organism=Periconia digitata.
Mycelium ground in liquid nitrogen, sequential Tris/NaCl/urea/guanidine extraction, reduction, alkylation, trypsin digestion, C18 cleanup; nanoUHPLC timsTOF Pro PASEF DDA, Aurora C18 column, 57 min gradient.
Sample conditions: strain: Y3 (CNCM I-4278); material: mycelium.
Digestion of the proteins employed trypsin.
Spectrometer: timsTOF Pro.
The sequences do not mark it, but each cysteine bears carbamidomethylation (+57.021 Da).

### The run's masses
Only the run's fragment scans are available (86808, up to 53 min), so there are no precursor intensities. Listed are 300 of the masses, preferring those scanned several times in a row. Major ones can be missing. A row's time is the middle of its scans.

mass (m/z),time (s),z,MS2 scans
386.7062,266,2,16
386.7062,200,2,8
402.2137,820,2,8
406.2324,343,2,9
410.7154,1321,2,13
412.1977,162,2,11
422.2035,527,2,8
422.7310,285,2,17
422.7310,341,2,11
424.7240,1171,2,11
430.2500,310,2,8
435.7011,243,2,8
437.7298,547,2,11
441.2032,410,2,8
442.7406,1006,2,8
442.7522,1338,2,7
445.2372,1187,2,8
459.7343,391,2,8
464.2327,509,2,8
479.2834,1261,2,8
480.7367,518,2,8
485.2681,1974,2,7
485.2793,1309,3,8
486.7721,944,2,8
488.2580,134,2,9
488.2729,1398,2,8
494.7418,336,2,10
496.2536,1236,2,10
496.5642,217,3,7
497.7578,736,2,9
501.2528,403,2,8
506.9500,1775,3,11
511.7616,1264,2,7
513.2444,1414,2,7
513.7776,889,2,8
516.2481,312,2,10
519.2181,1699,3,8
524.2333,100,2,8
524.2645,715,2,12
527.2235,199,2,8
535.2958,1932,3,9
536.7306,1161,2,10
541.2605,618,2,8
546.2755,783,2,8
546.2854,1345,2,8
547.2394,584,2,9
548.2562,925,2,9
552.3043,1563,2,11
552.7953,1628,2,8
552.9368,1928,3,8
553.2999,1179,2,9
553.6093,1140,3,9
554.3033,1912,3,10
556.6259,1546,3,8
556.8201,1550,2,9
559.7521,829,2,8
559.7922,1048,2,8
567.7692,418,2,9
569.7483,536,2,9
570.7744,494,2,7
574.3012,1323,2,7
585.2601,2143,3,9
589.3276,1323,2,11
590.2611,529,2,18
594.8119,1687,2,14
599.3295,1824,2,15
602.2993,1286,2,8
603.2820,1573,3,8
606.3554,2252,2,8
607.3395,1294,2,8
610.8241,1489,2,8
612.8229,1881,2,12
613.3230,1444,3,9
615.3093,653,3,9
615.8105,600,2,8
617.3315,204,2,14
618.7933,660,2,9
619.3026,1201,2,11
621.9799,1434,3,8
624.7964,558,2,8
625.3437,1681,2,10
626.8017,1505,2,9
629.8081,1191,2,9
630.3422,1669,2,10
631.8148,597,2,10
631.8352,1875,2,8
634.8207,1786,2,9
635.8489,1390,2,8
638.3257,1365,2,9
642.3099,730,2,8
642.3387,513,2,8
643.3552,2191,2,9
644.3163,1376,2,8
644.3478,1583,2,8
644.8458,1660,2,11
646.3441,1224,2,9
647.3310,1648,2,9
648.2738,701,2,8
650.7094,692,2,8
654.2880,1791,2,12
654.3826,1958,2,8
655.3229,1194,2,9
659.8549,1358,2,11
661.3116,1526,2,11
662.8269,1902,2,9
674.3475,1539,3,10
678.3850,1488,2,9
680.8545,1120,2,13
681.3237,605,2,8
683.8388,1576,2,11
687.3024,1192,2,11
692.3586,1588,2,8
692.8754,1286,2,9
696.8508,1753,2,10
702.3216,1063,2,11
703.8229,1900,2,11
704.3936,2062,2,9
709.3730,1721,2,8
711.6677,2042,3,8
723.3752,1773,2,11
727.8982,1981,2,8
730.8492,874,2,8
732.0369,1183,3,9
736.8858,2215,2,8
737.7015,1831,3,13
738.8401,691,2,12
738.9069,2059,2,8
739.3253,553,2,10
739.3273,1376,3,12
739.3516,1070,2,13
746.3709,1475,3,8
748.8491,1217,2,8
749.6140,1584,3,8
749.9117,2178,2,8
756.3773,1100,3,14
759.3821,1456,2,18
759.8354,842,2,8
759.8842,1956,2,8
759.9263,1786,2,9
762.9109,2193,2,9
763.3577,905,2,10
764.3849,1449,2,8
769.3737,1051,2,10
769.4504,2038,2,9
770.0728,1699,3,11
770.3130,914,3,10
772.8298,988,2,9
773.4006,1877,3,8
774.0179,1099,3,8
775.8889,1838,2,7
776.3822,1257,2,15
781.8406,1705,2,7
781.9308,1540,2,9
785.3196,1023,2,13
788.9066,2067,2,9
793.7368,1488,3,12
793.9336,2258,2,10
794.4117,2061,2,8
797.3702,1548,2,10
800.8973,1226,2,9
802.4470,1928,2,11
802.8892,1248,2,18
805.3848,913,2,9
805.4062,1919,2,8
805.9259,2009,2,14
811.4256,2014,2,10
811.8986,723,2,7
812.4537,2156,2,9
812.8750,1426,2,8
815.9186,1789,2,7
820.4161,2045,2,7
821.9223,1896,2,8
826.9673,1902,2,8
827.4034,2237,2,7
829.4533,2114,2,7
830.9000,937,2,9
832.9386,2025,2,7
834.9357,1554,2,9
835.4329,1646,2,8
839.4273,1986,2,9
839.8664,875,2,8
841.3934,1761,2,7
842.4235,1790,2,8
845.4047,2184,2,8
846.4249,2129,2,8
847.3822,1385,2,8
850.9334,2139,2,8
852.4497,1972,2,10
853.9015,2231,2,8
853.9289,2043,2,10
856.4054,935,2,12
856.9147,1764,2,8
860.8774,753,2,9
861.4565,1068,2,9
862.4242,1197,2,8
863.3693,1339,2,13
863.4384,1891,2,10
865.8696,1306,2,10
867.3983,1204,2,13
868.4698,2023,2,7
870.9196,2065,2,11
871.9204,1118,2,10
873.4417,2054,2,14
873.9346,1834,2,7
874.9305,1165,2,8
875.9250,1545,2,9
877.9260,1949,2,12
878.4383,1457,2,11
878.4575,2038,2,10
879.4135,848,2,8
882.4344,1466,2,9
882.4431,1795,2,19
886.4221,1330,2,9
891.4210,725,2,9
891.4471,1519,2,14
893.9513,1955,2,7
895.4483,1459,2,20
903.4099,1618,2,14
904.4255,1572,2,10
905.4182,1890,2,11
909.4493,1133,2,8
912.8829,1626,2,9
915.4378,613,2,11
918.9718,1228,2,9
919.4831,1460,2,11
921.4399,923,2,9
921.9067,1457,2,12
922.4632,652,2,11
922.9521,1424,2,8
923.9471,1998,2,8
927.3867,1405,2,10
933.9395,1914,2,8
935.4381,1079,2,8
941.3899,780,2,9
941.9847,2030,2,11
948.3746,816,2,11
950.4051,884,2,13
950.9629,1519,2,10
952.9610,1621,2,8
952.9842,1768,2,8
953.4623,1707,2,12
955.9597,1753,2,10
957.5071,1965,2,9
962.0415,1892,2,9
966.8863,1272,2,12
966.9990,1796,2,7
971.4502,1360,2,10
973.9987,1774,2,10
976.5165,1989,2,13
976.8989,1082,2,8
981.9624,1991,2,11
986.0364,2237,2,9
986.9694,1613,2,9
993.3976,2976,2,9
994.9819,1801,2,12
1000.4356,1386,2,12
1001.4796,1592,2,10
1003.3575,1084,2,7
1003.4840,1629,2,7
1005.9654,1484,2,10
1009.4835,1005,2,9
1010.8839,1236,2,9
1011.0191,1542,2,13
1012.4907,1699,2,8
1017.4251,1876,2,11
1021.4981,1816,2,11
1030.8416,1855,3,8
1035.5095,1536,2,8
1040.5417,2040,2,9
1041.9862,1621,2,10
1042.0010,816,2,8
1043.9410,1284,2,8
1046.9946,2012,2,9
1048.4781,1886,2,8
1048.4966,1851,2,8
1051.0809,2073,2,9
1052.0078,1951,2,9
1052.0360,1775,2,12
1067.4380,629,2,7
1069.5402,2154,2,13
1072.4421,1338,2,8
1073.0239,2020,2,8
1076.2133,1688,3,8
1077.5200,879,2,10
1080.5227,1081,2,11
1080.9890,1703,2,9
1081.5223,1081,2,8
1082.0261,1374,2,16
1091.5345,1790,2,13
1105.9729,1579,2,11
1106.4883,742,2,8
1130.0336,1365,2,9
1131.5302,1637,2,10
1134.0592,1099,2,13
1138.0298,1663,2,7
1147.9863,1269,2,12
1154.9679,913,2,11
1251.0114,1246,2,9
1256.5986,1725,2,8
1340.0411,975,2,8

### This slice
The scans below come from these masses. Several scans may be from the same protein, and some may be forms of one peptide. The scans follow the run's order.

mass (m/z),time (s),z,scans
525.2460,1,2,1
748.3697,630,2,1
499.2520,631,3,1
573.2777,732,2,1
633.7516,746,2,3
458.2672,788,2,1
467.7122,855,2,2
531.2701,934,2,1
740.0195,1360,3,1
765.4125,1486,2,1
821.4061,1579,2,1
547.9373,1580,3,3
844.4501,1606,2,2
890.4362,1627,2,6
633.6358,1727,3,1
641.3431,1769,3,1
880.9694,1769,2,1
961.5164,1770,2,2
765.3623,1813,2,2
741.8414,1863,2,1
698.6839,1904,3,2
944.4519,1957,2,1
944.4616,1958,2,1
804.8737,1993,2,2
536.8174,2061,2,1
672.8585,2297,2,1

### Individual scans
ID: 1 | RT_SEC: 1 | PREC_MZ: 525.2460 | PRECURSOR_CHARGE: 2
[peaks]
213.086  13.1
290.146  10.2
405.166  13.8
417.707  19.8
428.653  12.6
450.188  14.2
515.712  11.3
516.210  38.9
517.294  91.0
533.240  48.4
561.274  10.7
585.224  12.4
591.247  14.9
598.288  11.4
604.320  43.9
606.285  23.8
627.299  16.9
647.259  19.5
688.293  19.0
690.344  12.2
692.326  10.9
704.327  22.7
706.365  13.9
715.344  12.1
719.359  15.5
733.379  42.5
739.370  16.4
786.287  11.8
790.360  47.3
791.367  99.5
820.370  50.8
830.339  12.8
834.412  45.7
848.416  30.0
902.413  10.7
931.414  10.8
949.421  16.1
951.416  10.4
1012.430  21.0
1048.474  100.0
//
Rank 1: NMAESLEQK
How sure: weak, 60%
From: Amine oxidase domain-containing protein (PDIGIT_LOCUS15754, A0A9W4XVM1), if the peptide is right
Assigned peaks: 517.29 (y(4)), 604.32 (y(5) +S), 733.38 (y(6) +E)

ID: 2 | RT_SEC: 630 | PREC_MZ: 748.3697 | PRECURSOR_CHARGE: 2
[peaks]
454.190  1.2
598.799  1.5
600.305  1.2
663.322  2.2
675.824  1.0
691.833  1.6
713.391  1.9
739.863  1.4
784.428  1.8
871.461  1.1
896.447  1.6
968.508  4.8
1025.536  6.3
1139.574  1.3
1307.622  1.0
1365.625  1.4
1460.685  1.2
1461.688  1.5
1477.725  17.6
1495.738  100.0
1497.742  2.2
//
Rank 1: LGEGNGPSAINTTHK
How sure: very strong, 99%
From: Eukaryotic translation initiation factor 6 (TIF6, A0A9W4U717)
Assigned peaks: 600.31 (y(5)), 713.39 (y(6) +I), 784.43 (y(7) +A), 871.46 (y(8) +S), 968.51 (y(9) +P), 1025.54 (y(10) +G), 1139.57 (y(11) +N), 598.80 (y(12)^2 +G), 663.32 (y(13)^2 +E), 691.83 (y(14)^2 +G), 896.45 (b(10)), 1307.62 (y(13)-H2O), 1365.63 (y(14)-NH3), 454.19 (b(5)-NH3), 739.86 (precursor-NH3^2), 1495.74 (precursor)

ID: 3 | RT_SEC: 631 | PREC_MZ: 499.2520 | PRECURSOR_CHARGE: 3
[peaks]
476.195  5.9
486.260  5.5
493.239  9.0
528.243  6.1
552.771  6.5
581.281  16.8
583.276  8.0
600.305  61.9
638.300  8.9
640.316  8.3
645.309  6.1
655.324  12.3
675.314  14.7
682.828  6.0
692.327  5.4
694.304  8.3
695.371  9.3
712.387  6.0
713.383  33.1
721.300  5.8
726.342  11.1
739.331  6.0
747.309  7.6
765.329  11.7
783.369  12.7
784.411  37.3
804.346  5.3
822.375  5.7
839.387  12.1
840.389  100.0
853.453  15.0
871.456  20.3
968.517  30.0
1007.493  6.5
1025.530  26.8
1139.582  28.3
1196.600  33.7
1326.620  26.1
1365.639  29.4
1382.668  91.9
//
The same neutral mass as scan 2, at another charge and at about the same time. The peaks in common include that scan's y(5), y(6), y(8), y(9), y(10) and y(11).
Rank 1: LGEGNGPSAINTTHK
How sure: very strong, 99%
From: Eukaryotic translation initiation factor 6 (TIF6, A0A9W4U717)
Assigned peaks: 486.26 (y(4)), 600.31 (y(5) +N), 713.38 (y(6) +I), 871.46 (y(8) +SA), 968.52 (y(9) +P), 1025.53 (y(10) +G), 1139.58 (y(11) +N), 1196.60 (y(12) +G), 1382.67 (y(14) +GE), 528.24 (b(6)), 783.37 (b(9) +PSA), 675.31 (b(14)^2), 583.28 (y(5)-NH3), 695.37 (y(6)-H2O), 853.45 (y(8)-H2O), 1365.64 (y(14)-NH3), 682.83 (y(14)-H2O^2), 694.30 (b(8)-H2O)

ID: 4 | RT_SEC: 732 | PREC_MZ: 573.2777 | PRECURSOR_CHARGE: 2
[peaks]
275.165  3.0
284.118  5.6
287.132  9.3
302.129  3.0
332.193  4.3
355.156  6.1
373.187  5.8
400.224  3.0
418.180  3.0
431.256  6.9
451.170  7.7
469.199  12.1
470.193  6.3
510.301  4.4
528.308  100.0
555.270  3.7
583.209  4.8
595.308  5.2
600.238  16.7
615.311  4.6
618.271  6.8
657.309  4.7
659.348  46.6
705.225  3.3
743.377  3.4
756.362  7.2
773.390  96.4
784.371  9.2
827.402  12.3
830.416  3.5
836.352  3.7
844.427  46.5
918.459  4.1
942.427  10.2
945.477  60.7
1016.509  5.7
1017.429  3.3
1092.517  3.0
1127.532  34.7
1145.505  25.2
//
Rank 1: EATANMPVGAGK
How sure: very strong, 99%
From: RRM domain-containing protein (PDIGIT_LOCUS5572, A0A9W4UCN5)
Assigned peaks: 275.17 (y(3) +AGK), 332.19 (y(4) +G), 431.26 (y(5) +V), 528.31 (y(6) +P), 659.35 (y(7) +M), 773.39 (y(8) +N), 844.43 (y(9) +A), 945.48 (y(10) +T), 1016.51 (y(11) +A), 302.13 (b(3) +EAT), 942.43 (b(10)), 756.36 (y(8)-NH3), 827.40 (y(9)-NH3), 284.12 (b(3)-H2O), 355.16 (b(4)-H2O), 469.20 (b(5)-H2O), 600.24 (b(6)-H2O), 287.13 (int TAN)

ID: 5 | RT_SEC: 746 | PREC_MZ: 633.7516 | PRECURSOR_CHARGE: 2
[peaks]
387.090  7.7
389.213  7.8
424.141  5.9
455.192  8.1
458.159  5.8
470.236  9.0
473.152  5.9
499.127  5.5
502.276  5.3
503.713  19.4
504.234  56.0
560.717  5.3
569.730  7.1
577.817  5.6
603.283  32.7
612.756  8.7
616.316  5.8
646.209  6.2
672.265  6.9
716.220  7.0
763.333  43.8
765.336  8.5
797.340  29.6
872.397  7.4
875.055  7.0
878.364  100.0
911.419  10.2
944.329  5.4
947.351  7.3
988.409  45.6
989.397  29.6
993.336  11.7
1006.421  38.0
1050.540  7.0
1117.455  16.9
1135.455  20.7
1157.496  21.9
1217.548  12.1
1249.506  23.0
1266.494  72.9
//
Rank 1: MEQDCVDDVR
How sure: very strong, 99%
From: FAD dependent oxidoreductase domain-containing protein (PDIGIT_LOCUS5915, A0A9W4UDT0)
Assigned peaks: 389.21 (y(3) +DVR), 504.23 (y(4) +D), 763.33 (y(6) +CV), 878.36 (y(7) +D), 1006.42 (y(8) +Q), 503.71 (y(8)^2), 1135.46 (y(9) +E), 993.34 (b(8)), 988.41 (y(8)-H2O), 989.40 (y(8)-NH3), 1117.46 (y(9)-H2O), 1266.49 (precursor)

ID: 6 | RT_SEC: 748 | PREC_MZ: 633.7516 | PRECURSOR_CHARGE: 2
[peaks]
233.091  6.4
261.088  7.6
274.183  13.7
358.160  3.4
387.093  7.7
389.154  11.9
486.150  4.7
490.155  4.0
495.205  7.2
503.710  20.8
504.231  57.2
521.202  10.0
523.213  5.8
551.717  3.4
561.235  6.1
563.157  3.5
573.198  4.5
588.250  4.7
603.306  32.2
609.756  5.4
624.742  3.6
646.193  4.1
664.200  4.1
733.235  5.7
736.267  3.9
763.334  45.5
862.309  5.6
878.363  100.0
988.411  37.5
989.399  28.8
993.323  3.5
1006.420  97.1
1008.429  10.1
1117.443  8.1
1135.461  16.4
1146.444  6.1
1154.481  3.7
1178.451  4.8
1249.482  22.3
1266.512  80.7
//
Same precursor as scan 5 and at about the same time. Shared peaks include scan 5's b(8), y(6), y(7), y(8), y(8)^2 and y(9).
Rank 1: MEQDCVDDVR
How sure: very strong, 99%
From: FAD dependent oxidoreductase domain-containing protein (PDIGIT_LOCUS5915, A0A9W4UDT0)
Assigned peaks: 274.18 (y(2) +VR), 603.31 (y(5) +VDD), 763.33 (y(6) +C), 878.36 (y(7) +D), 1006.42 (y(8) +Q), 503.71 (y(8)^2), 1135.46 (y(9) +E), 261.09 (b(2) +ME), 664.20 (b(5) +QDC), 993.32 (b(8) +VDD), 988.41 (y(8)-H2O), 989.40 (y(8)-NH3), 495.21 (y(8)-NH3^2), 1117.44 (y(9)-H2O), 646.19 (b(5)-H2O), 233.09 (a(2)), 624.74 (precursor-H2O^2), 490.16 (int DCVD)

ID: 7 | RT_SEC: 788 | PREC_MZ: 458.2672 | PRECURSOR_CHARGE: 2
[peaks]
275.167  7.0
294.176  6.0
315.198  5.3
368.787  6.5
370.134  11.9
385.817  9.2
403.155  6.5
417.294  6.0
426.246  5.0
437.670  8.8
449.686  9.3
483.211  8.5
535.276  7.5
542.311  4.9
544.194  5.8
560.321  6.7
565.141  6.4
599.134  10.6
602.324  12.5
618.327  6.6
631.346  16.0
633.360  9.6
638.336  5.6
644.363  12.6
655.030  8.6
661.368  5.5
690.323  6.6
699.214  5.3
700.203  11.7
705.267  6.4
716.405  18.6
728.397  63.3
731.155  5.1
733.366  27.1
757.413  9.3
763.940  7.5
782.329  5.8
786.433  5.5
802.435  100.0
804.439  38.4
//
Rank 1: no peptide assigned

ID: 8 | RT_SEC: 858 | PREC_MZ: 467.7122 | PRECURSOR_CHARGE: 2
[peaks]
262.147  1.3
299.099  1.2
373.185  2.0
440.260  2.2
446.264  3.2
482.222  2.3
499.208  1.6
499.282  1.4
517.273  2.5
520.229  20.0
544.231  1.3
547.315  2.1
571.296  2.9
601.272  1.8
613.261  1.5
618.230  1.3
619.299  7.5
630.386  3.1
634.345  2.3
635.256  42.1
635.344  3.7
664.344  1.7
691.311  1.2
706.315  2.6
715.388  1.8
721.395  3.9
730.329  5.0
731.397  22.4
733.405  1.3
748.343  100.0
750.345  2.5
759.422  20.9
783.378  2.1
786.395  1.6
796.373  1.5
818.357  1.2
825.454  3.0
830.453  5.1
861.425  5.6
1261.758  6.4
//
Rank 1: WEVETDR
How sure: strong, 95%
From: FAD dependent oxidoreductase domain-containing protein (PDIGIT_LOCUS5915, A0A9W4UDT0)
Assigned peaks: 520.23 (y(4)), 619.30 (y(5) +V), 748.34 (y(6) +E), 544.23 (b(4)), 373.19 (y(3)-H2O), 730.33 (y(6)-H2O)

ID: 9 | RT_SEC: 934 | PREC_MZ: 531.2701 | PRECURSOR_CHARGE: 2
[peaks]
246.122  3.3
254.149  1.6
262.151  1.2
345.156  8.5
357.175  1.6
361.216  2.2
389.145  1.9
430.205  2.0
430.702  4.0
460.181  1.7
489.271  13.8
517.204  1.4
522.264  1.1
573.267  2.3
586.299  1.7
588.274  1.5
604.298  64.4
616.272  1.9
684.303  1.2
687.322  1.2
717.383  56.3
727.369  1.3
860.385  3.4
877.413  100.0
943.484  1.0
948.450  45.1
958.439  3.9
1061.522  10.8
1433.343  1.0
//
Rank 1: LACIDQVSR
How sure: very strong, 99%
From: NADH-quinone oxidoreductase subunit D domain-containing protein (PDIGIT_LOCUS1800, A0A9W4XQC2)
Assigned peaks: 262.15 (y(2) +SR), 361.22 (y(3) +V), 489.27 (y(4) +Q), 604.30 (y(5) +D), 717.38 (y(6) +I), 877.41 (y(7) +C), 948.45 (y(8) +A), 345.16 (b(3) +LAC), 573.27 (b(5) +ID), 860.39 (y(7)-NH3), 430.21 (y(7)-H2O^2), 684.30 (b(6)-NH3), 522.26 (precursor-H2O^2), 357.18 (int IDQ), 389.15 (int CID), 460.18 (int ACID), 517.20 (int CIDQ)

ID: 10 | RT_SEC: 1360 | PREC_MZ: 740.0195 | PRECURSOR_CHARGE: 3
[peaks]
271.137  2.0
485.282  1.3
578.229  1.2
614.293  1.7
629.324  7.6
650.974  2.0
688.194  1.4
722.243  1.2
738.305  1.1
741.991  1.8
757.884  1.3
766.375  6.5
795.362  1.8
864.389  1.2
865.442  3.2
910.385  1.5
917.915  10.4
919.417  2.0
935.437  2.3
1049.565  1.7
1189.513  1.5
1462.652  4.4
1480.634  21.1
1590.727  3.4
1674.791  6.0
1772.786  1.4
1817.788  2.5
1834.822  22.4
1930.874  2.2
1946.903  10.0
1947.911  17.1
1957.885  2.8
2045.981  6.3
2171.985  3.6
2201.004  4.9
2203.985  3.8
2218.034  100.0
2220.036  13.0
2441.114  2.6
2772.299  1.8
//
Rank 1: GNVICCNDHVALVHPDIER
How sure: strong, 90%
From: Eukaryotic translation initiation factor 6 (TIF6, A0A9W4U717)
Assigned peaks: 629.32 (y(5)), 766.38 (y(6) +H), 865.44 (y(7) +V), 1049.57 (y(9) +AL), 757.88 (y(13)^2), 1674.79 (y(14) +C), 1834.82 (y(15) +C), 917.92 (y(15)^2), 1947.91 (y(16) +I), 271.14 (b(3) +GNV), 795.36 (b(14)^2), 1817.79 (y(15)-NH3), 1930.87 (y(16)-NH3), 2218.03 (precursor)

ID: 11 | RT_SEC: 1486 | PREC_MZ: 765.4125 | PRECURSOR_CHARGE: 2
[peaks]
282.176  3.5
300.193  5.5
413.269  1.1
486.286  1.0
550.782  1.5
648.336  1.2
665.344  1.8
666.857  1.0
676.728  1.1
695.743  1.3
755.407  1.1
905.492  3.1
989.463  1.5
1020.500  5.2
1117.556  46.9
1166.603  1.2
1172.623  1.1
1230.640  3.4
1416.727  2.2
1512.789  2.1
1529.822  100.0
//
Rank 1: ISVIPDEYVRPNK
How sure: very strong, 99%
From: RRM domain-containing protein (PDIGIT_LOCUS5572, A0A9W4UCN5)
Assigned peaks: 905.49 (y(7)), 1020.50 (y(8) +D), 1117.56 (y(9) +P), 1230.64 (y(10) +I), 665.34 (y(11)^2 +V), 1416.73 (y(12) +S), 300.19 (b(3) +ISV), 413.27 (b(4) +I), 1172.62 (b(10)), 550.78 (y(9)-NH3^2), 282.18 (b(3)-H2O), 1529.82 (precursor)

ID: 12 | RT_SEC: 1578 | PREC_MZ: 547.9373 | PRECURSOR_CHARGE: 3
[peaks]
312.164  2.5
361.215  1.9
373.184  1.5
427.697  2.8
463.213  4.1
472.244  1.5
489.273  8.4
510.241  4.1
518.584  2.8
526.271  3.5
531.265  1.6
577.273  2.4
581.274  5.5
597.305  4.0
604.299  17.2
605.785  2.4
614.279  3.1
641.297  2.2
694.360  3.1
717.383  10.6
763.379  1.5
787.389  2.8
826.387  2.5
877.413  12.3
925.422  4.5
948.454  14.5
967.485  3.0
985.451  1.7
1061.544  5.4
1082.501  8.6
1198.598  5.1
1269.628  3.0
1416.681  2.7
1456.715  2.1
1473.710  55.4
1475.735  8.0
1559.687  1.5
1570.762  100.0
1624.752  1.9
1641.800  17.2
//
Against scan 9, this peptide measures about 580.26 Da heavier. Recurring here: scan 9's y(3), y(4), y(5), y(6), y(7) and y(8). Moved by the same mass: scan 9's b(3) to 925.42 (b(9) here).
Rank 1: APGFAHLACIDQVSR
How sure: very strong, 99%
From: NADH-quinone oxidoreductase subunit D domain-containing protein (PDIGIT_LOCUS1800, A0A9W4XQC2)
Assigned peaks: 361.22 (y(3) +VSR), 489.27 (y(4) +Q), 604.30 (y(5) +D), 717.38 (y(6) +I), 877.41 (y(7) +C), 948.45 (y(8) +A), 1061.54 (y(9) +L), 531.27 (y(9)^2), 1198.60 (y(10) +H), 1269.63 (y(11) +A), 1416.68 (y(12) +F), 1473.71 (y(13) +G), 1570.76 (y(14) +P), 373.18 (b(4)), 581.27 (b(6) +AH), 694.36 (b(7) +L), 925.42 (b(9) +AC), 463.21 (b(9)^2), 577.27 (b(11)^2 +ID), 641.30 (b(12)^2 +Q), 472.24 (y(4)-NH3), 1456.72 (y(13)-NH3), 1641.80 (precursor), 510.24 (int PGFAH)

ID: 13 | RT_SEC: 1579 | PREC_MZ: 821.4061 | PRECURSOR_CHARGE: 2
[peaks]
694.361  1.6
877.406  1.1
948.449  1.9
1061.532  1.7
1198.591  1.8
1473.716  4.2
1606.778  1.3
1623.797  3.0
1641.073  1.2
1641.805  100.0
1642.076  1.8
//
Same neutral mass as scan 12, in a different charge state and at about the same time. The peaks in common include scan 12's b(7), y(7), y(8), y(9), y(10) and y(13).
Rank 1: APGFAHLACIDQVSR
How sure: strong, 90%
From: NADH-quinone oxidoreductase subunit D domain-containing protein (PDIGIT_LOCUS1800, A0A9W4XQC2)
Assigned peaks: 877.41 (y(7)), 948.45 (y(8) +A), 1061.53 (y(9) +L), 1198.59 (y(10) +H), 1473.72 (y(13) +GFA), 694.36 (b(7)), 1641.81 (precursor)

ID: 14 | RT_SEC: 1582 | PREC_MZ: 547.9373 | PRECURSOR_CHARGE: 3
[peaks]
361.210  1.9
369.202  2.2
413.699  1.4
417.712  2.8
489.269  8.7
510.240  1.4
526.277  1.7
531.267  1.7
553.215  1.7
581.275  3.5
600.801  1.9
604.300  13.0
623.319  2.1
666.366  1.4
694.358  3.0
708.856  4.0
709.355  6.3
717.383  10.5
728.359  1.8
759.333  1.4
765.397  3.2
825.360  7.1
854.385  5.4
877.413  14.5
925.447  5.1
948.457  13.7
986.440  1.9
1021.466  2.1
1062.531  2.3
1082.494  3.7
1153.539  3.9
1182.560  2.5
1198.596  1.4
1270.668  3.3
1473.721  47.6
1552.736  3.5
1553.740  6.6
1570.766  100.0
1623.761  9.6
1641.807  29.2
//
The same precursor as scan 12 and at about the same time. The peaks in common include scan 12's y(5), y(6), y(7), y(8), y(9)^2, y(10), y(13) and y(14).
Rank 1: APGFAHLACIDQVSR
How sure: very strong, 99%
From: NADH-quinone oxidoreductase subunit D domain-containing protein (PDIGIT_LOCUS1800, A0A9W4XQC2)
Assigned peaks: 361.21 (y(3) +VSR), 489.27 (y(4) +Q), 604.30 (y(5) +D), 717.38 (y(6) +I), 877.41 (y(7) +C), 948.46 (y(8) +A), 531.27 (y(9)^2 +L), 1198.60 (y(10) +H), 708.86 (y(12)^2 +FA), 1473.72 (y(13) +G), 1570.77 (y(14) +P), 581.28 (b(6)), 694.36 (b(7) +L), 765.40 (b(8) +A), 925.45 (b(9) +C), 1153.54 (b(11) +ID), 728.36 (y(13)-H2O^2), 1552.74 (y(14)-H2O), 1553.74 (y(14)-NH3), 666.37 (a(7)), 1641.81 (precursor), 510.24 (int PGFAH), 709.36 (y(12)^2 iso1)

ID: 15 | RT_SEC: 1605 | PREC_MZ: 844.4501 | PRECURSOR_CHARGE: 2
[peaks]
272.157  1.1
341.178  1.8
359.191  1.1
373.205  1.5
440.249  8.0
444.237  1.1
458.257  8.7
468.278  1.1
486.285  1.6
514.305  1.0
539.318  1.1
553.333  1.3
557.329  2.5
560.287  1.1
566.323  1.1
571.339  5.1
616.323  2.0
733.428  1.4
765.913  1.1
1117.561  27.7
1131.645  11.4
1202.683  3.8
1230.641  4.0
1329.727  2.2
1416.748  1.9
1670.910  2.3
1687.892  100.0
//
Against scan 11, the neutral mass is about 158.08 Da heavier. Recurring here: scan 11's y(9), y(10) and y(12). Moved by the same mass: that scan's b(3) to 458.26 (b(5) here), b(4) to 571.34 (b(6) here).
Rank 1: SAISVIPDEYVRPNK
How sure: strong, 90%
From: RRM domain-containing protein (PDIGIT_LOCUS5572, A0A9W4UCN5)
Assigned peaks: 514.31 (y(4)), 1117.56 (y(9)), 1230.64 (y(10) +I), 1329.73 (y(11) +V), 1416.75 (y(12) +S), 272.16 (b(3) +SAI), 359.19 (b(4) +S), 458.26 (b(5) +V), 571.34 (b(6) +I), 444.24 (y(7)-H2O^2), 341.18 (b(4)-H2O), 440.25 (b(5)-H2O), 553.33 (b(6)-H2O), 1687.89 (precursor)

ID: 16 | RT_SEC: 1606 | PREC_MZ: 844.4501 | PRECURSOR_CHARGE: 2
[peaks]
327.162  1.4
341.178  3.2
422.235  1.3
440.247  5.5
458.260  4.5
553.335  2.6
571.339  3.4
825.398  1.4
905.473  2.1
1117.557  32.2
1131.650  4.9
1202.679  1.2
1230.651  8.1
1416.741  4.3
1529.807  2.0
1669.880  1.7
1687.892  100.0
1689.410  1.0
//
Same precursor as scan 15 and at about the same time. Shared peaks include that scan's b(5), b(6), y(9), y(10) and y(12).
Rank 1: SAISVIPDEYVRPNK
How sure: strong, 90%
From: RRM domain-containing protein (PDIGIT_LOCUS5572, A0A9W4UCN5)
Assigned peaks: 905.47 (y(7)), 1117.56 (y(9) +PD), 1230.65 (y(10) +I), 1416.74 (y(12) +SV), 1529.81 (y(13) +I), 458.26 (b(5)), 571.34 (b(6) +I), 341.18 (b(4)-H2O), 440.25 (b(5)-H2O), 553.34 (b(6)-H2O), 1687.89 (precursor)

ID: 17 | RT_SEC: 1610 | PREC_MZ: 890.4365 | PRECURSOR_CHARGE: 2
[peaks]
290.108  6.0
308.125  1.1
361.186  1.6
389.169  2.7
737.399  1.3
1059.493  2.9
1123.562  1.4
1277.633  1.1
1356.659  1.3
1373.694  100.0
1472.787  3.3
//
Rank 1: GYSVPPGETYTAIEAPK
How sure: weak, 60%
From: NADH-quinone oxidoreductase subunit D domain-containing protein (PDIGIT_LOCUS1800, A0A9W4XQC2), if the peptide is right
Assigned peaks: 1373.69 (y(13)), 1472.79 (y(14) +V), 308.13 (b(3) +GYS), 1356.66 (y(13)-NH3), 290.11 (b(3)-H2O)

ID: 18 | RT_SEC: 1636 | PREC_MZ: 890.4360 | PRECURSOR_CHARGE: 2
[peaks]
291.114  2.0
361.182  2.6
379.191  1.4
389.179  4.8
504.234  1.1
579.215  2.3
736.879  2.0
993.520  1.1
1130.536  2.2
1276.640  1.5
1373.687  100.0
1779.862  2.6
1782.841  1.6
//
Rank 1: GYSVPPGETYTAIEAPK
How sure: strong, 90%
From: NADH-quinone oxidoreductase subunit D domain-containing protein (PDIGIT_LOCUS1800, A0A9W4XQC2)
Assigned peaks: 993.52 (y(9)), 1276.64 (y(12) +PGE), 1373.69 (y(13) +P), 736.88 (y(14)^2 +V), 389.18 (b(4)-H2O)

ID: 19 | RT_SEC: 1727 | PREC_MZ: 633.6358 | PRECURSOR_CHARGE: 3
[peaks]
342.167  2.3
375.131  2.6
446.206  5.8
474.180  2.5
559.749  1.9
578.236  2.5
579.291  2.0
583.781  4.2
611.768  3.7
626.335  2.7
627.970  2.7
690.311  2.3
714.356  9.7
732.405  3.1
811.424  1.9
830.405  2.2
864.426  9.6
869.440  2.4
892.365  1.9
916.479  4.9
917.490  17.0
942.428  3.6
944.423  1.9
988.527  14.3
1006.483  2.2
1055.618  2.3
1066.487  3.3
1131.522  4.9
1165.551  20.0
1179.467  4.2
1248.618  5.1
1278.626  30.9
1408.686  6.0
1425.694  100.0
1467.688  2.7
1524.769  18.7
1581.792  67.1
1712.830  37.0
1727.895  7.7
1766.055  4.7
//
Rank 1: GEMGVFLVSDGSERPYR
How sure: very strong, 99%
From: NADH-quinone oxidoreductase subunit D domain-containing protein (PDIGIT_LOCUS1800, A0A9W4XQC2)
Assigned peaks: 864.43 (y(7)), 1066.49 (y(9) +SD), 1165.55 (y(10) +V), 1278.63 (y(11) +L), 1425.69 (y(12) +F), 1524.77 (y(13) +V), 1581.79 (y(14) +G), 1712.83 (y(15) +M), 375.13 (b(4)), 1408.69 (y(12)-NH3)

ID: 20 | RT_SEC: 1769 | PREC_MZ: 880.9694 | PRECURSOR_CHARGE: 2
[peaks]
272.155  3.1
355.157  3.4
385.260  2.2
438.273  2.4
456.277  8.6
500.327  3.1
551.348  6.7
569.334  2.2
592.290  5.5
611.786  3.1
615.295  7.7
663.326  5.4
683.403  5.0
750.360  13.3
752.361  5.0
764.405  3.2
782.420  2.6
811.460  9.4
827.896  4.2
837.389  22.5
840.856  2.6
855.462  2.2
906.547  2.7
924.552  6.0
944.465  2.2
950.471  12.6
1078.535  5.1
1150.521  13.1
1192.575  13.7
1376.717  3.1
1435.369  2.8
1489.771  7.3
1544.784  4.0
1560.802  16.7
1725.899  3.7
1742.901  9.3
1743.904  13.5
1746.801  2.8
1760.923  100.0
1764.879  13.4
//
Rank 1: TVALALNQLSSASETGAK
How sure: very strong, 99%
From: FAD dependent oxidoreductase domain-containing protein (PDIGIT_LOCUS5915, A0A9W4UDT0)
Assigned peaks: 592.29 (y(6)), 663.33 (y(7) +A), 750.36 (y(8) +S), 837.39 (y(9) +S), 950.47 (y(10) +L), 1078.54 (y(11) +Q), 1192.58 (y(12) +N), 1489.77 (y(15) +LAL), 1560.80 (y(16) +A), 272.16 (b(3) +TVA), 456.28 (b(5) +LA), 683.40 (b(7) +LN), 811.46 (b(8) +Q), 924.55 (b(9) +L), 438.27 (b(5)-H2O), 551.35 (b(6)-H2O), 906.55 (b(9)-H2O), 1760.92 (precursor)

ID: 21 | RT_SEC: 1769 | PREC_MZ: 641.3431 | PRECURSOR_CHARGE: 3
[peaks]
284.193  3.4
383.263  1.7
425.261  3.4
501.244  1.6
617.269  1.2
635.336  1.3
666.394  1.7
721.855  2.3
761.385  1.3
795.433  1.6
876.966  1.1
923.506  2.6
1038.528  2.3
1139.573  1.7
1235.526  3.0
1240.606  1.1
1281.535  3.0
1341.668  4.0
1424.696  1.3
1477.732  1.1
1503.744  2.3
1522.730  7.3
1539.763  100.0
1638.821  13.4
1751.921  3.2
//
Rank 1: GLLVPTTTTDQELQHLR
How sure: very strong, 99%
From: Eukaryotic translation initiation factor 6 (TIF6, A0A9W4U717)
Assigned peaks: 425.26 (y(3) +HLR), 666.39 (y(5) +LQ), 795.43 (y(6) +E), 923.51 (y(7) +Q), 1038.53 (y(8) +D), 1139.57 (y(9) +T), 1240.61 (y(10) +T), 1341.67 (y(11) +T), 721.86 (y(12)^2 +T), 1539.76 (y(13) +P), 1638.82 (y(14) +V), 1751.92 (y(15) +L), 284.19 (b(3) +GLL), 383.26 (b(4) +V), 1424.70 (y(12)-H2O), 1522.73 (y(13)-NH3), 761.39 (y(13)-H2O^2), 635.34 (precursor-H2O^3), 617.27 (int PTTTTD)

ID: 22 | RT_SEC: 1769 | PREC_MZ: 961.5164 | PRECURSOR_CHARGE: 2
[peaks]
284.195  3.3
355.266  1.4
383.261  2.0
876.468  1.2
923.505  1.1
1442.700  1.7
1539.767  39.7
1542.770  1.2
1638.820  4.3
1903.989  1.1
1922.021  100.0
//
The same neutral mass as scan 21, at another charge and at about the same time. The peaks in common include that scan's b(3), b(4), y(7), y(13) and y(14).
Rank 1: GLLVPTTTTDQELQHLR
How sure: strong, 90%
From: Eukaryotic translation initiation factor 6 (TIF6, A0A9W4U717)
Assigned peaks: 923.51 (y(7)), 1442.70 (y(12)), 1539.77 (y(13) +P), 1638.82 (y(14) +V), 876.47 (y(15)^2 +L), 284.20 (b(3) +GLL), 383.26 (b(4) +V), 355.27 (a(4)), 1922.02 (precursor)

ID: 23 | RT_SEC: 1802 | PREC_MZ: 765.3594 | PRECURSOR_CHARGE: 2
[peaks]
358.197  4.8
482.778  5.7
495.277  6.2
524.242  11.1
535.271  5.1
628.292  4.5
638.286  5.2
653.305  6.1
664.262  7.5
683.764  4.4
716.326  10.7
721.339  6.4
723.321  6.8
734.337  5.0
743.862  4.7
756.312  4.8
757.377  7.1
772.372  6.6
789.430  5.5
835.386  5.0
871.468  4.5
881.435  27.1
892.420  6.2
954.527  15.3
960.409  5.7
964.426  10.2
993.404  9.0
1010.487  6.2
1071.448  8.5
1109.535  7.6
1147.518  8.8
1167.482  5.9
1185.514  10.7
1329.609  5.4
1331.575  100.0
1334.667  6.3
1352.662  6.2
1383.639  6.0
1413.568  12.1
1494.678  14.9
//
Rank 1: VVFGYENWGETTK
How sure: very strong, 99%
From: FAD dependent oxidoreductase domain-containing protein (PDIGIT_LOCUS5915, A0A9W4UDT0)
Assigned peaks: 535.27 (y(5)), 721.34 (y(6) +W), 835.39 (y(7) +N), 964.43 (y(8) +E), 1331.58 (y(11) +FGY), 1167.48 (y(10)-NH3)

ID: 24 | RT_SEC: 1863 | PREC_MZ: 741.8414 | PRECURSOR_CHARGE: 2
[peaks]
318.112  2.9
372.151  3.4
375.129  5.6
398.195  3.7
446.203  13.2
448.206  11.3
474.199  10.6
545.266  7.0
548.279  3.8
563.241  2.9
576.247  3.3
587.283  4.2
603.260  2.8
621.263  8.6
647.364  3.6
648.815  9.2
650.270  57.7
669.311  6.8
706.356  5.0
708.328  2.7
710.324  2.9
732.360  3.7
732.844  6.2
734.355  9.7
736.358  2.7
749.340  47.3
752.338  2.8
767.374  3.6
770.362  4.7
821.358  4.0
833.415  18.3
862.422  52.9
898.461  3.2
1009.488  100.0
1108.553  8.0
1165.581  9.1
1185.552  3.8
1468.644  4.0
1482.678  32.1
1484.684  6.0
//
Relative to scan 19, the neutral mass is about 416.22 Da lighter. Recurring here: scan 19's b(4). Moved by the same mass: that scan's y(7) to 448.21 (y(4) here), y(9) to 650.27 (y(6) here), y(10) to 749.34 (y(7) here), y(11) to 862.42 (y(8) here), y(12) to 1009.49 (y(9) here).
Rank 1: GEMGVFLVSDGSER
How sure: very strong, 99%
From: NADH-quinone oxidoreductase subunit D domain-containing protein (PDIGIT_LOCUS1800, A0A9W4XQC2)
Assigned peaks: 448.21 (y(4)), 563.24 (y(5) +D), 650.27 (y(6) +S), 749.34 (y(7) +V), 862.42 (y(8) +L), 1009.49 (y(9) +F), 1108.55 (y(10) +V), 1165.58 (y(11) +G), 648.82 (y(12)^2 +M), 318.11 (b(3) +GEM), 375.13 (b(4) +G), 474.20 (b(5) +V), 621.26 (b(6) +F), 734.36 (b(7) +L), 833.42 (b(8) +V), 603.26 (b(6)-H2O), 446.20 (a(5)), 706.36 (a(7)), 732.84 (precursor-H2O^2), 1482.68 (precursor)

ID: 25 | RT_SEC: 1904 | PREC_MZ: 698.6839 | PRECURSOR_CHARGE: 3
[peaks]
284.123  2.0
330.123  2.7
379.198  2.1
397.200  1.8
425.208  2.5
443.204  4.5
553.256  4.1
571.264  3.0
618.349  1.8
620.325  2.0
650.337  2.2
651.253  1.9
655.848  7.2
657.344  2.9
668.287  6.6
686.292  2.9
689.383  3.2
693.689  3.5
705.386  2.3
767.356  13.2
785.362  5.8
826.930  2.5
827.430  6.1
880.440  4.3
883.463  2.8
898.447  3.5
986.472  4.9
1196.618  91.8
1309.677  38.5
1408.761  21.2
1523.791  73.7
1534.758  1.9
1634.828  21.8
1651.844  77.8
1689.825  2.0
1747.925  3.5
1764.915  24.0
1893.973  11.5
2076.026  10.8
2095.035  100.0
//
Rank 1: EAELQDVIPICHATIAGTR
How sure: very strong, 99%
From: Eukaryotic translation initiation factor 6 (TIF6, A0A9W4U717)
Assigned peaks: 618.35 (y(6)), 689.38 (y(7) +A), 986.47 (y(9) +CH), 1196.62 (y(11) +PI), 1309.68 (y(12) +I), 1408.76 (y(13) +V), 1523.79 (y(14) +D), 1651.84 (y(15) +Q), 1764.92 (y(16) +L), 1893.97 (y(17) +E), 330.12 (b(3) +EAE), 443.20 (b(4) +L), 571.26 (b(5) +Q), 686.29 (b(6) +D), 785.36 (b(7) +V), 898.45 (b(8) +I), 1634.83 (y(15)-NH3), 1747.93 (y(16)-NH3), 425.21 (b(4)-H2O), 553.26 (b(5)-H2O), 668.29 (b(6)-H2O), 767.36 (b(7)-H2O), 880.44 (b(8)-H2O)

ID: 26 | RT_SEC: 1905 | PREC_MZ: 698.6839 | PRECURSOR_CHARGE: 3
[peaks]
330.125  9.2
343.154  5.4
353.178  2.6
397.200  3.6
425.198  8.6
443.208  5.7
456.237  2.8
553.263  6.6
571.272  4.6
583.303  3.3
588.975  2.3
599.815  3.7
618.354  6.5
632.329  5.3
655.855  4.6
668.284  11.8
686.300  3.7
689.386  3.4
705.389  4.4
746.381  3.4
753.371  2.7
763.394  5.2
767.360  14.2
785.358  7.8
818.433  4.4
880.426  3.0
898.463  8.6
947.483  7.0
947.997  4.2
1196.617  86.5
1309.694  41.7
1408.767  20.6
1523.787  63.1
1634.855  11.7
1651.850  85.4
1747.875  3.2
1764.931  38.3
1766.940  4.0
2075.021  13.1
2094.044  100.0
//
The same precursor as scan 25 and at about the same time. Recurring here: that scan's y(6), y(7), y(11), y(12), y(13), y(14), y(15) and y(16).
Rank 1: EAELQDVIPICHATIAGTR
How sure: very strong, 99%
From: Eukaryotic translation initiation factor 6 (TIF6, A0A9W4U717)
Assigned peaks: 618.35 (y(6)), 689.39 (y(7) +A), 1196.62 (y(11)), 1309.69 (y(12) +I), 1408.77 (y(13) +V), 1523.79 (y(14) +D), 1651.85 (y(15) +Q), 1764.93 (y(16) +L), 947.48 (y(17)^2 +E), 330.13 (b(3) +EAE), 443.21 (b(4) +L), 571.27 (b(5) +Q), 686.30 (b(6) +D), 785.36 (b(7) +V), 898.46 (b(8) +I), 1634.86 (y(15)-NH3), 1747.88 (y(16)-NH3), 425.20 (b(4)-H2O), 553.26 (b(5)-H2O), 668.28 (b(6)-H2O), 767.36 (b(7)-H2O), 880.43 (b(8)-H2O), 2094.04 (precursor)

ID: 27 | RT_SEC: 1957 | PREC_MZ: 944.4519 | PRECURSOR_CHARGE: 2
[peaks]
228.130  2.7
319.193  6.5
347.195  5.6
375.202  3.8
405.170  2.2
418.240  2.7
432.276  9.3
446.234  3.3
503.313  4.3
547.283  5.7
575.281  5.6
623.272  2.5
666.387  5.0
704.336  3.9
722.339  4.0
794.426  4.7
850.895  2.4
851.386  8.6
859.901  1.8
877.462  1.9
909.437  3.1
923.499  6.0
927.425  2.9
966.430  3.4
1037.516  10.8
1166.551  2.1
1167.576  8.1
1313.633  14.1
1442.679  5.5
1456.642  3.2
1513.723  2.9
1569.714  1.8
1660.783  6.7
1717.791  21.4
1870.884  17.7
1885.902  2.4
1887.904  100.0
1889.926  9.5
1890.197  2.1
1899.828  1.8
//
Rank 1: AVGFAEFENEQYAITAK
How sure: very strong, 99%
From: RRM domain-containing protein (PDIGIT_LOCUS5572, A0A9W4UCN5)
Assigned peaks: 319.19 (y(3) +TAK), 432.28 (y(4) +I), 503.31 (y(5) +A), 666.39 (y(6) +Y), 794.43 (y(7) +Q), 923.50 (y(8) +E), 1037.52 (y(9) +N), 1166.55 (y(10) +E), 1313.63 (y(11) +F), 1442.68 (y(12) +E), 1513.72 (y(13) +A), 1660.78 (y(14) +F), 1717.79 (y(15) +G), 228.13 (b(3) +AVG), 375.20 (b(4) +F), 446.23 (b(5) +A), 575.28 (b(6) +E), 722.34 (b(7) +F), 851.39 (b(8) +E), 1456.64 (b(13)), 1569.71 (b(14) +I), 850.90 (y(15)-NH3^2), 704.34 (b(7)-H2O), 418.24 (a(5)), 547.28 (a(6)), 1887.90 (precursor), 405.17 (int GFAE)

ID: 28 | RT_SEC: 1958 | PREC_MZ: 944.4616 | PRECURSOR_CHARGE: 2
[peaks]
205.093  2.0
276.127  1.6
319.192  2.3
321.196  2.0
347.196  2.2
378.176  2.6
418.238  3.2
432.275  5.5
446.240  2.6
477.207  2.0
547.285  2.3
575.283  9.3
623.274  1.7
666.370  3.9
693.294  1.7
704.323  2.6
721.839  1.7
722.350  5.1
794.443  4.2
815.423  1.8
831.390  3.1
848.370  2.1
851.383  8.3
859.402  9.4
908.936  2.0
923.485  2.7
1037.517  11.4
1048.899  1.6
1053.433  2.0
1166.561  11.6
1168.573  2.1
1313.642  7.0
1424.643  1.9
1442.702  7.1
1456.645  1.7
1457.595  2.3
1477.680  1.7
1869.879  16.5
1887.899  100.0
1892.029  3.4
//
The same precursor as scan 27 and at about the same time. Recurring here: scan 27's y(3), y(4), y(7), y(8), y(9), y(10), y(11) and y(12).
Rank 1: AVGFAEFENEQYAITAK
How sure: very strong, 99%
From: RRM domain-containing protein (PDIGIT_LOCUS5572, A0A9W4UCN5)
Assigned peaks: 319.19 (y(3) +TAK), 432.28 (y(4) +I), 666.37 (y(6) +YA), 794.44 (y(7) +Q), 923.49 (y(8) +E), 1037.52 (y(9) +N), 1166.56 (y(10) +E), 1313.64 (y(11) +F), 1442.70 (y(12) +E), 721.84 (y(12)^2), 859.40 (y(15)^2 +GFA), 908.94 (y(16)^2 +V), 446.24 (b(5)), 575.28 (b(6) +E), 722.35 (b(7) +F), 851.38 (b(8) +E), 1456.65 (b(13)), 1424.64 (y(12)-H2O), 704.32 (b(7)-H2O), 547.29 (a(6)), 1887.90 (precursor)

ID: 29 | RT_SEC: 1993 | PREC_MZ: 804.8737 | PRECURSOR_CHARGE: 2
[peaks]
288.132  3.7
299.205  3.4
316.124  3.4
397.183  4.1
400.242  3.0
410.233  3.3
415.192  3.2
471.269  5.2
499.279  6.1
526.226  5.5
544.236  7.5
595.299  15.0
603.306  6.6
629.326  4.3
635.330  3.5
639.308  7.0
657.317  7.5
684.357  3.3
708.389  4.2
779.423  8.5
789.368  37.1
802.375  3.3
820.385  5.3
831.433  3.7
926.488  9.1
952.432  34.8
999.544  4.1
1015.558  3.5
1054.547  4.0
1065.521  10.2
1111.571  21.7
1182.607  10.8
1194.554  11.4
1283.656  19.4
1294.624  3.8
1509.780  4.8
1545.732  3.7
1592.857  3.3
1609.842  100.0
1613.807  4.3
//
Rank 1: EWVELYGEDEALR
How sure: very strong, 99%
From: FAD dependent oxidoreductase domain-containing protein (PDIGIT_LOCUS5915, A0A9W4UDT0)
Assigned peaks: 603.31 (y(5)), 789.37 (y(7) +GE), 952.43 (y(8) +Y), 1065.52 (y(9) +L), 1194.55 (y(10) +E), 316.12 (b(2) +EW), 415.19 (b(3) +V), 544.24 (b(4) +E), 657.32 (b(5) +L), 820.39 (b(6) +Y), 397.18 (b(3)-H2O), 526.23 (b(4)-H2O), 639.31 (b(5)-H2O), 802.38 (b(6)-H2O), 288.13 (a(2)), 629.33 (a(5))

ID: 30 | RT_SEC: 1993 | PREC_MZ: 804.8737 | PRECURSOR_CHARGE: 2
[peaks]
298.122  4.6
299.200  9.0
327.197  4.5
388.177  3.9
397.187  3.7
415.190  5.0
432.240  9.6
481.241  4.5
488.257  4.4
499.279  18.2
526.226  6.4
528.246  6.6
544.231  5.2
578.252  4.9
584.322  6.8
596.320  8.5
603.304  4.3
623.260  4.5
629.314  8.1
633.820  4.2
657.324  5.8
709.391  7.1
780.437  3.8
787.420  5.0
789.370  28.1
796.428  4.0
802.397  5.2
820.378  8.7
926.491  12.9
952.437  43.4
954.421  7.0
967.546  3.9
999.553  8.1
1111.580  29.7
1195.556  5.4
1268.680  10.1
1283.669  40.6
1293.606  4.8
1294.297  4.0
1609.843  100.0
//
The same precursor as scan 29 and at about the same time. The peaks in common include scan 29's b(3), b(4), b(5), b(6), y(5), y(7) and y(8).
Rank 1: EWVELYGEDEALR
How sure: strong, 90%
From: FAD dependent oxidoreductase domain-containing protein (PDIGIT_LOCUS5915, A0A9W4UDT0)
Assigned peaks: 603.30 (y(5)), 789.37 (y(7) +GE), 952.44 (y(8) +Y), 1293.61 (y(11) +VEL), 415.19 (b(3) +EWV), 544.23 (b(4) +E), 657.32 (b(5) +L), 820.38 (b(6) +Y), 298.12 (b(2)-H2O), 397.19 (b(3)-H2O), 526.23 (b(4)-H2O)

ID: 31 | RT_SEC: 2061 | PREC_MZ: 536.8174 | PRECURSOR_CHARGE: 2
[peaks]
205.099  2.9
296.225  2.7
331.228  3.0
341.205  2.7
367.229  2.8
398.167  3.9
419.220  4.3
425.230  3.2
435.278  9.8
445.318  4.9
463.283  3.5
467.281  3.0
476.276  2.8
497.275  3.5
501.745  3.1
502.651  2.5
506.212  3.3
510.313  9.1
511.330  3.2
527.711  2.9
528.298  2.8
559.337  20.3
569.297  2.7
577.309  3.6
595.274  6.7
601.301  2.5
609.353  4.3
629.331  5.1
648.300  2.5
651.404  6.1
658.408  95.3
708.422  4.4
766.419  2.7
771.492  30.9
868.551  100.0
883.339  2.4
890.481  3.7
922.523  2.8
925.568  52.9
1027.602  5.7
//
Rank 1: FGPIVDIIAK
How sure: very strong, 99%
From: RRM domain-containing protein (PDIGIT_LOCUS5572, A0A9W4UCN5)
Assigned peaks: 331.23 (y(3) +IAK), 559.34 (y(5) +DI), 658.41 (y(6) +V), 771.49 (y(7) +I), 868.55 (y(8) +P), 925.57 (y(9) +G), 463.28 (y(9)^2), 205.10 (b(2) +FG), 629.33 (b(6)), 528.30 (precursor-NH3^2), 367.23 (int GPIV), 651.40 (int PIVDII)

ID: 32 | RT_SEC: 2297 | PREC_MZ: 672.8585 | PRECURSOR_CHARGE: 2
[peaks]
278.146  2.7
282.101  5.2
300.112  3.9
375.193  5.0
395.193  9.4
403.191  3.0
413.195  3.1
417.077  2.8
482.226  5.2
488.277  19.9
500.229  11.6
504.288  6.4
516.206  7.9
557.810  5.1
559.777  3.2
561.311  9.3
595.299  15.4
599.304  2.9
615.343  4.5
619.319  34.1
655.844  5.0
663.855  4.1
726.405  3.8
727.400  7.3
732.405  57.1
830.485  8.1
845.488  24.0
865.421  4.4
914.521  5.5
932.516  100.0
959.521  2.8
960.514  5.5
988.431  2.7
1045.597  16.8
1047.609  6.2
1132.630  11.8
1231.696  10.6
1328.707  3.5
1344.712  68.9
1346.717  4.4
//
Rank 1: DPSLSILMLEAR
How sure: very strong, 99%
From: FAD dependent oxidoreductase domain-containing protein (PDIGIT_LOCUS5915, A0A9W4UDT0)
Assigned peaks: 375.19 (y(3) +EAR), 488.28 (y(4) +L), 619.32 (y(5) +M), 732.41 (y(6) +L), 845.49 (y(7) +I), 932.52 (y(8) +S), 1045.60 (y(9) +L), 1132.63 (y(10) +S), 615.34 (y(11)^2 +P), 300.11 (b(3) +DPS), 413.20 (b(4) +L), 500.23 (b(5) +S), 726.41 (b(7) +IL), 914.52 (y(8)-H2O), 557.81 (y(10)-H2O^2), 282.10 (b(3)-H2O), 395.19 (b(4)-H2O), 482.23 (b(5)-H2O), 595.30 (b(6)-H2O), 663.86 (precursor-H2O^2), 1344.71 (precursor)

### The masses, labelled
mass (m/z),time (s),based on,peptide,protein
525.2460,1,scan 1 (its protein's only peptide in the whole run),NMAESLEQK (uncertain),"Amine oxidase domain-containing protein (A0A9W4XVM1), if the peptide is right (rests on one peptide)"
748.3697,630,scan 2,LGEGNGPSAINTTHK,TIF6
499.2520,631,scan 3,LGEGNGPSAINTTHK,TIF6
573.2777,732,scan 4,EATANMPVGAGK,RRM domain-containing protein (A0A9W4UCN5)
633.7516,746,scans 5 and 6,MEQDCVDDVR,FAD dependent oxidoreductase domain-containing protein (A0A9W4UDT0)
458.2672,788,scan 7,unassigned,-
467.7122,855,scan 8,WEVETDR,FAD dependent oxidoreductase domain-containing protein (A0A9W4UDT0)
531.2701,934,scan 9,LACIDQVSR,NADH-quinone oxidoreductase subunit D domain-containing protein (A0A9W4XQC2)
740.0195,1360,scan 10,GNVICCNDHVALVHPDIER,TIF6
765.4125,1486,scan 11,ISVIPDEYVRPNK,RRM domain-containing protein (A0A9W4UCN5)
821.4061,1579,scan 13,APGFAHLACIDQVSR,NADH-quinone oxidoreductase subunit D domain-containing protein (A0A9W4XQC2)
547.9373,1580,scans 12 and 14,APGFAHLACIDQVSR,NADH-quinone oxidoreductase subunit D domain-containing protein (A0A9W4XQC2)
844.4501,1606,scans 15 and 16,SAISVIPDEYVRPNK,RRM domain-containing protein (A0A9W4UCN5)
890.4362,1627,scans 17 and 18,GYSVPPGETYTAIEAPK,NADH-quinone oxidoreductase subunit D domain-containing protein (A0A9W4XQC2)
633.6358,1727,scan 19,GEMGVFLVSDGSERPYR,NADH-quinone oxidoreductase subunit D domain-containing protein (A0A9W4XQC2)
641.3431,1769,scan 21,GLLVPTTTTDQELQHLR,TIF6
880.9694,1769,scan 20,TVALALNQLSSASETGAK,FAD dependent oxidoreductase domain-containing protein (A0A9W4UDT0)
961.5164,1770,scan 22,GLLVPTTTTDQELQHLR,TIF6
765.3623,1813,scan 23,VVFGYENWGETTK,FAD dependent oxidoreductase domain-containing protein (A0A9W4UDT0)
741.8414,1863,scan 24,GEMGVFLVSDGSER,NADH-quinone oxidoreductase subunit D domain-containing protein (A0A9W4XQC2)
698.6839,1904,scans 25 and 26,EAELQDVIPICHATIAGTR,TIF6
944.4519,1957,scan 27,AVGFAEFENEQYAITAK,RRM domain-containing protein (A0A9W4UCN5)
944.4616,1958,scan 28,AVGFAEFENEQYAITAK,RRM domain-containing protein (A0A9W4UCN5)
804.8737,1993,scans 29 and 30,EWVELYGEDEALR,FAD dependent oxidoreductase domain-containing protein (A0A9W4UDT0)
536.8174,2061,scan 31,FGPIVDIIAK,RRM domain-containing protein (A0A9W4UCN5)
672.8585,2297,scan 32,DPSLSILMLEAR,FAD dependent oxidoreductase domain-containing protein (A0A9W4UDT0)

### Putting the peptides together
- Scans 2, 3, 10, 21, 22, 25 and 26: 4 peptides of Eukaryotic translation initiation factor 6 (TIF6, A0A9W4U717). These scans cover residues 60-78, 90-106, 126-144 and 245-259 of its 267 residues.
- Scans 4, 11, 15, 16, 27, 28 and 31: 5 peptides of RRM domain-containing protein (PDIGIT_LOCUS5572, A0A9W4UCN5). These scans cover residues 113-122, 216-230 and 266-294 of its 304 residues.
- Scans 5, 6, 8, 20, 23, 29, 30 and 32: 6 peptides of FAD dependent oxidoreductase domain-containing protein (PDIGIT_LOCUS5915, A0A9W4UDT0). These scans cover residues 99-110, 134-146, 150-159, 265-289 and 405-417 of its 495 residues.
- Scans 9, 12, 13, 14, 18, 19 and 24: 5 peptides of NADH-quinone oxidoreductase subunit D domain-containing protein (PDIGIT_LOCUS1800, A0A9W4XQC2). These scans cover residues 475-508 and 513-527 of its 550 residues. Scan 17 may belong here too.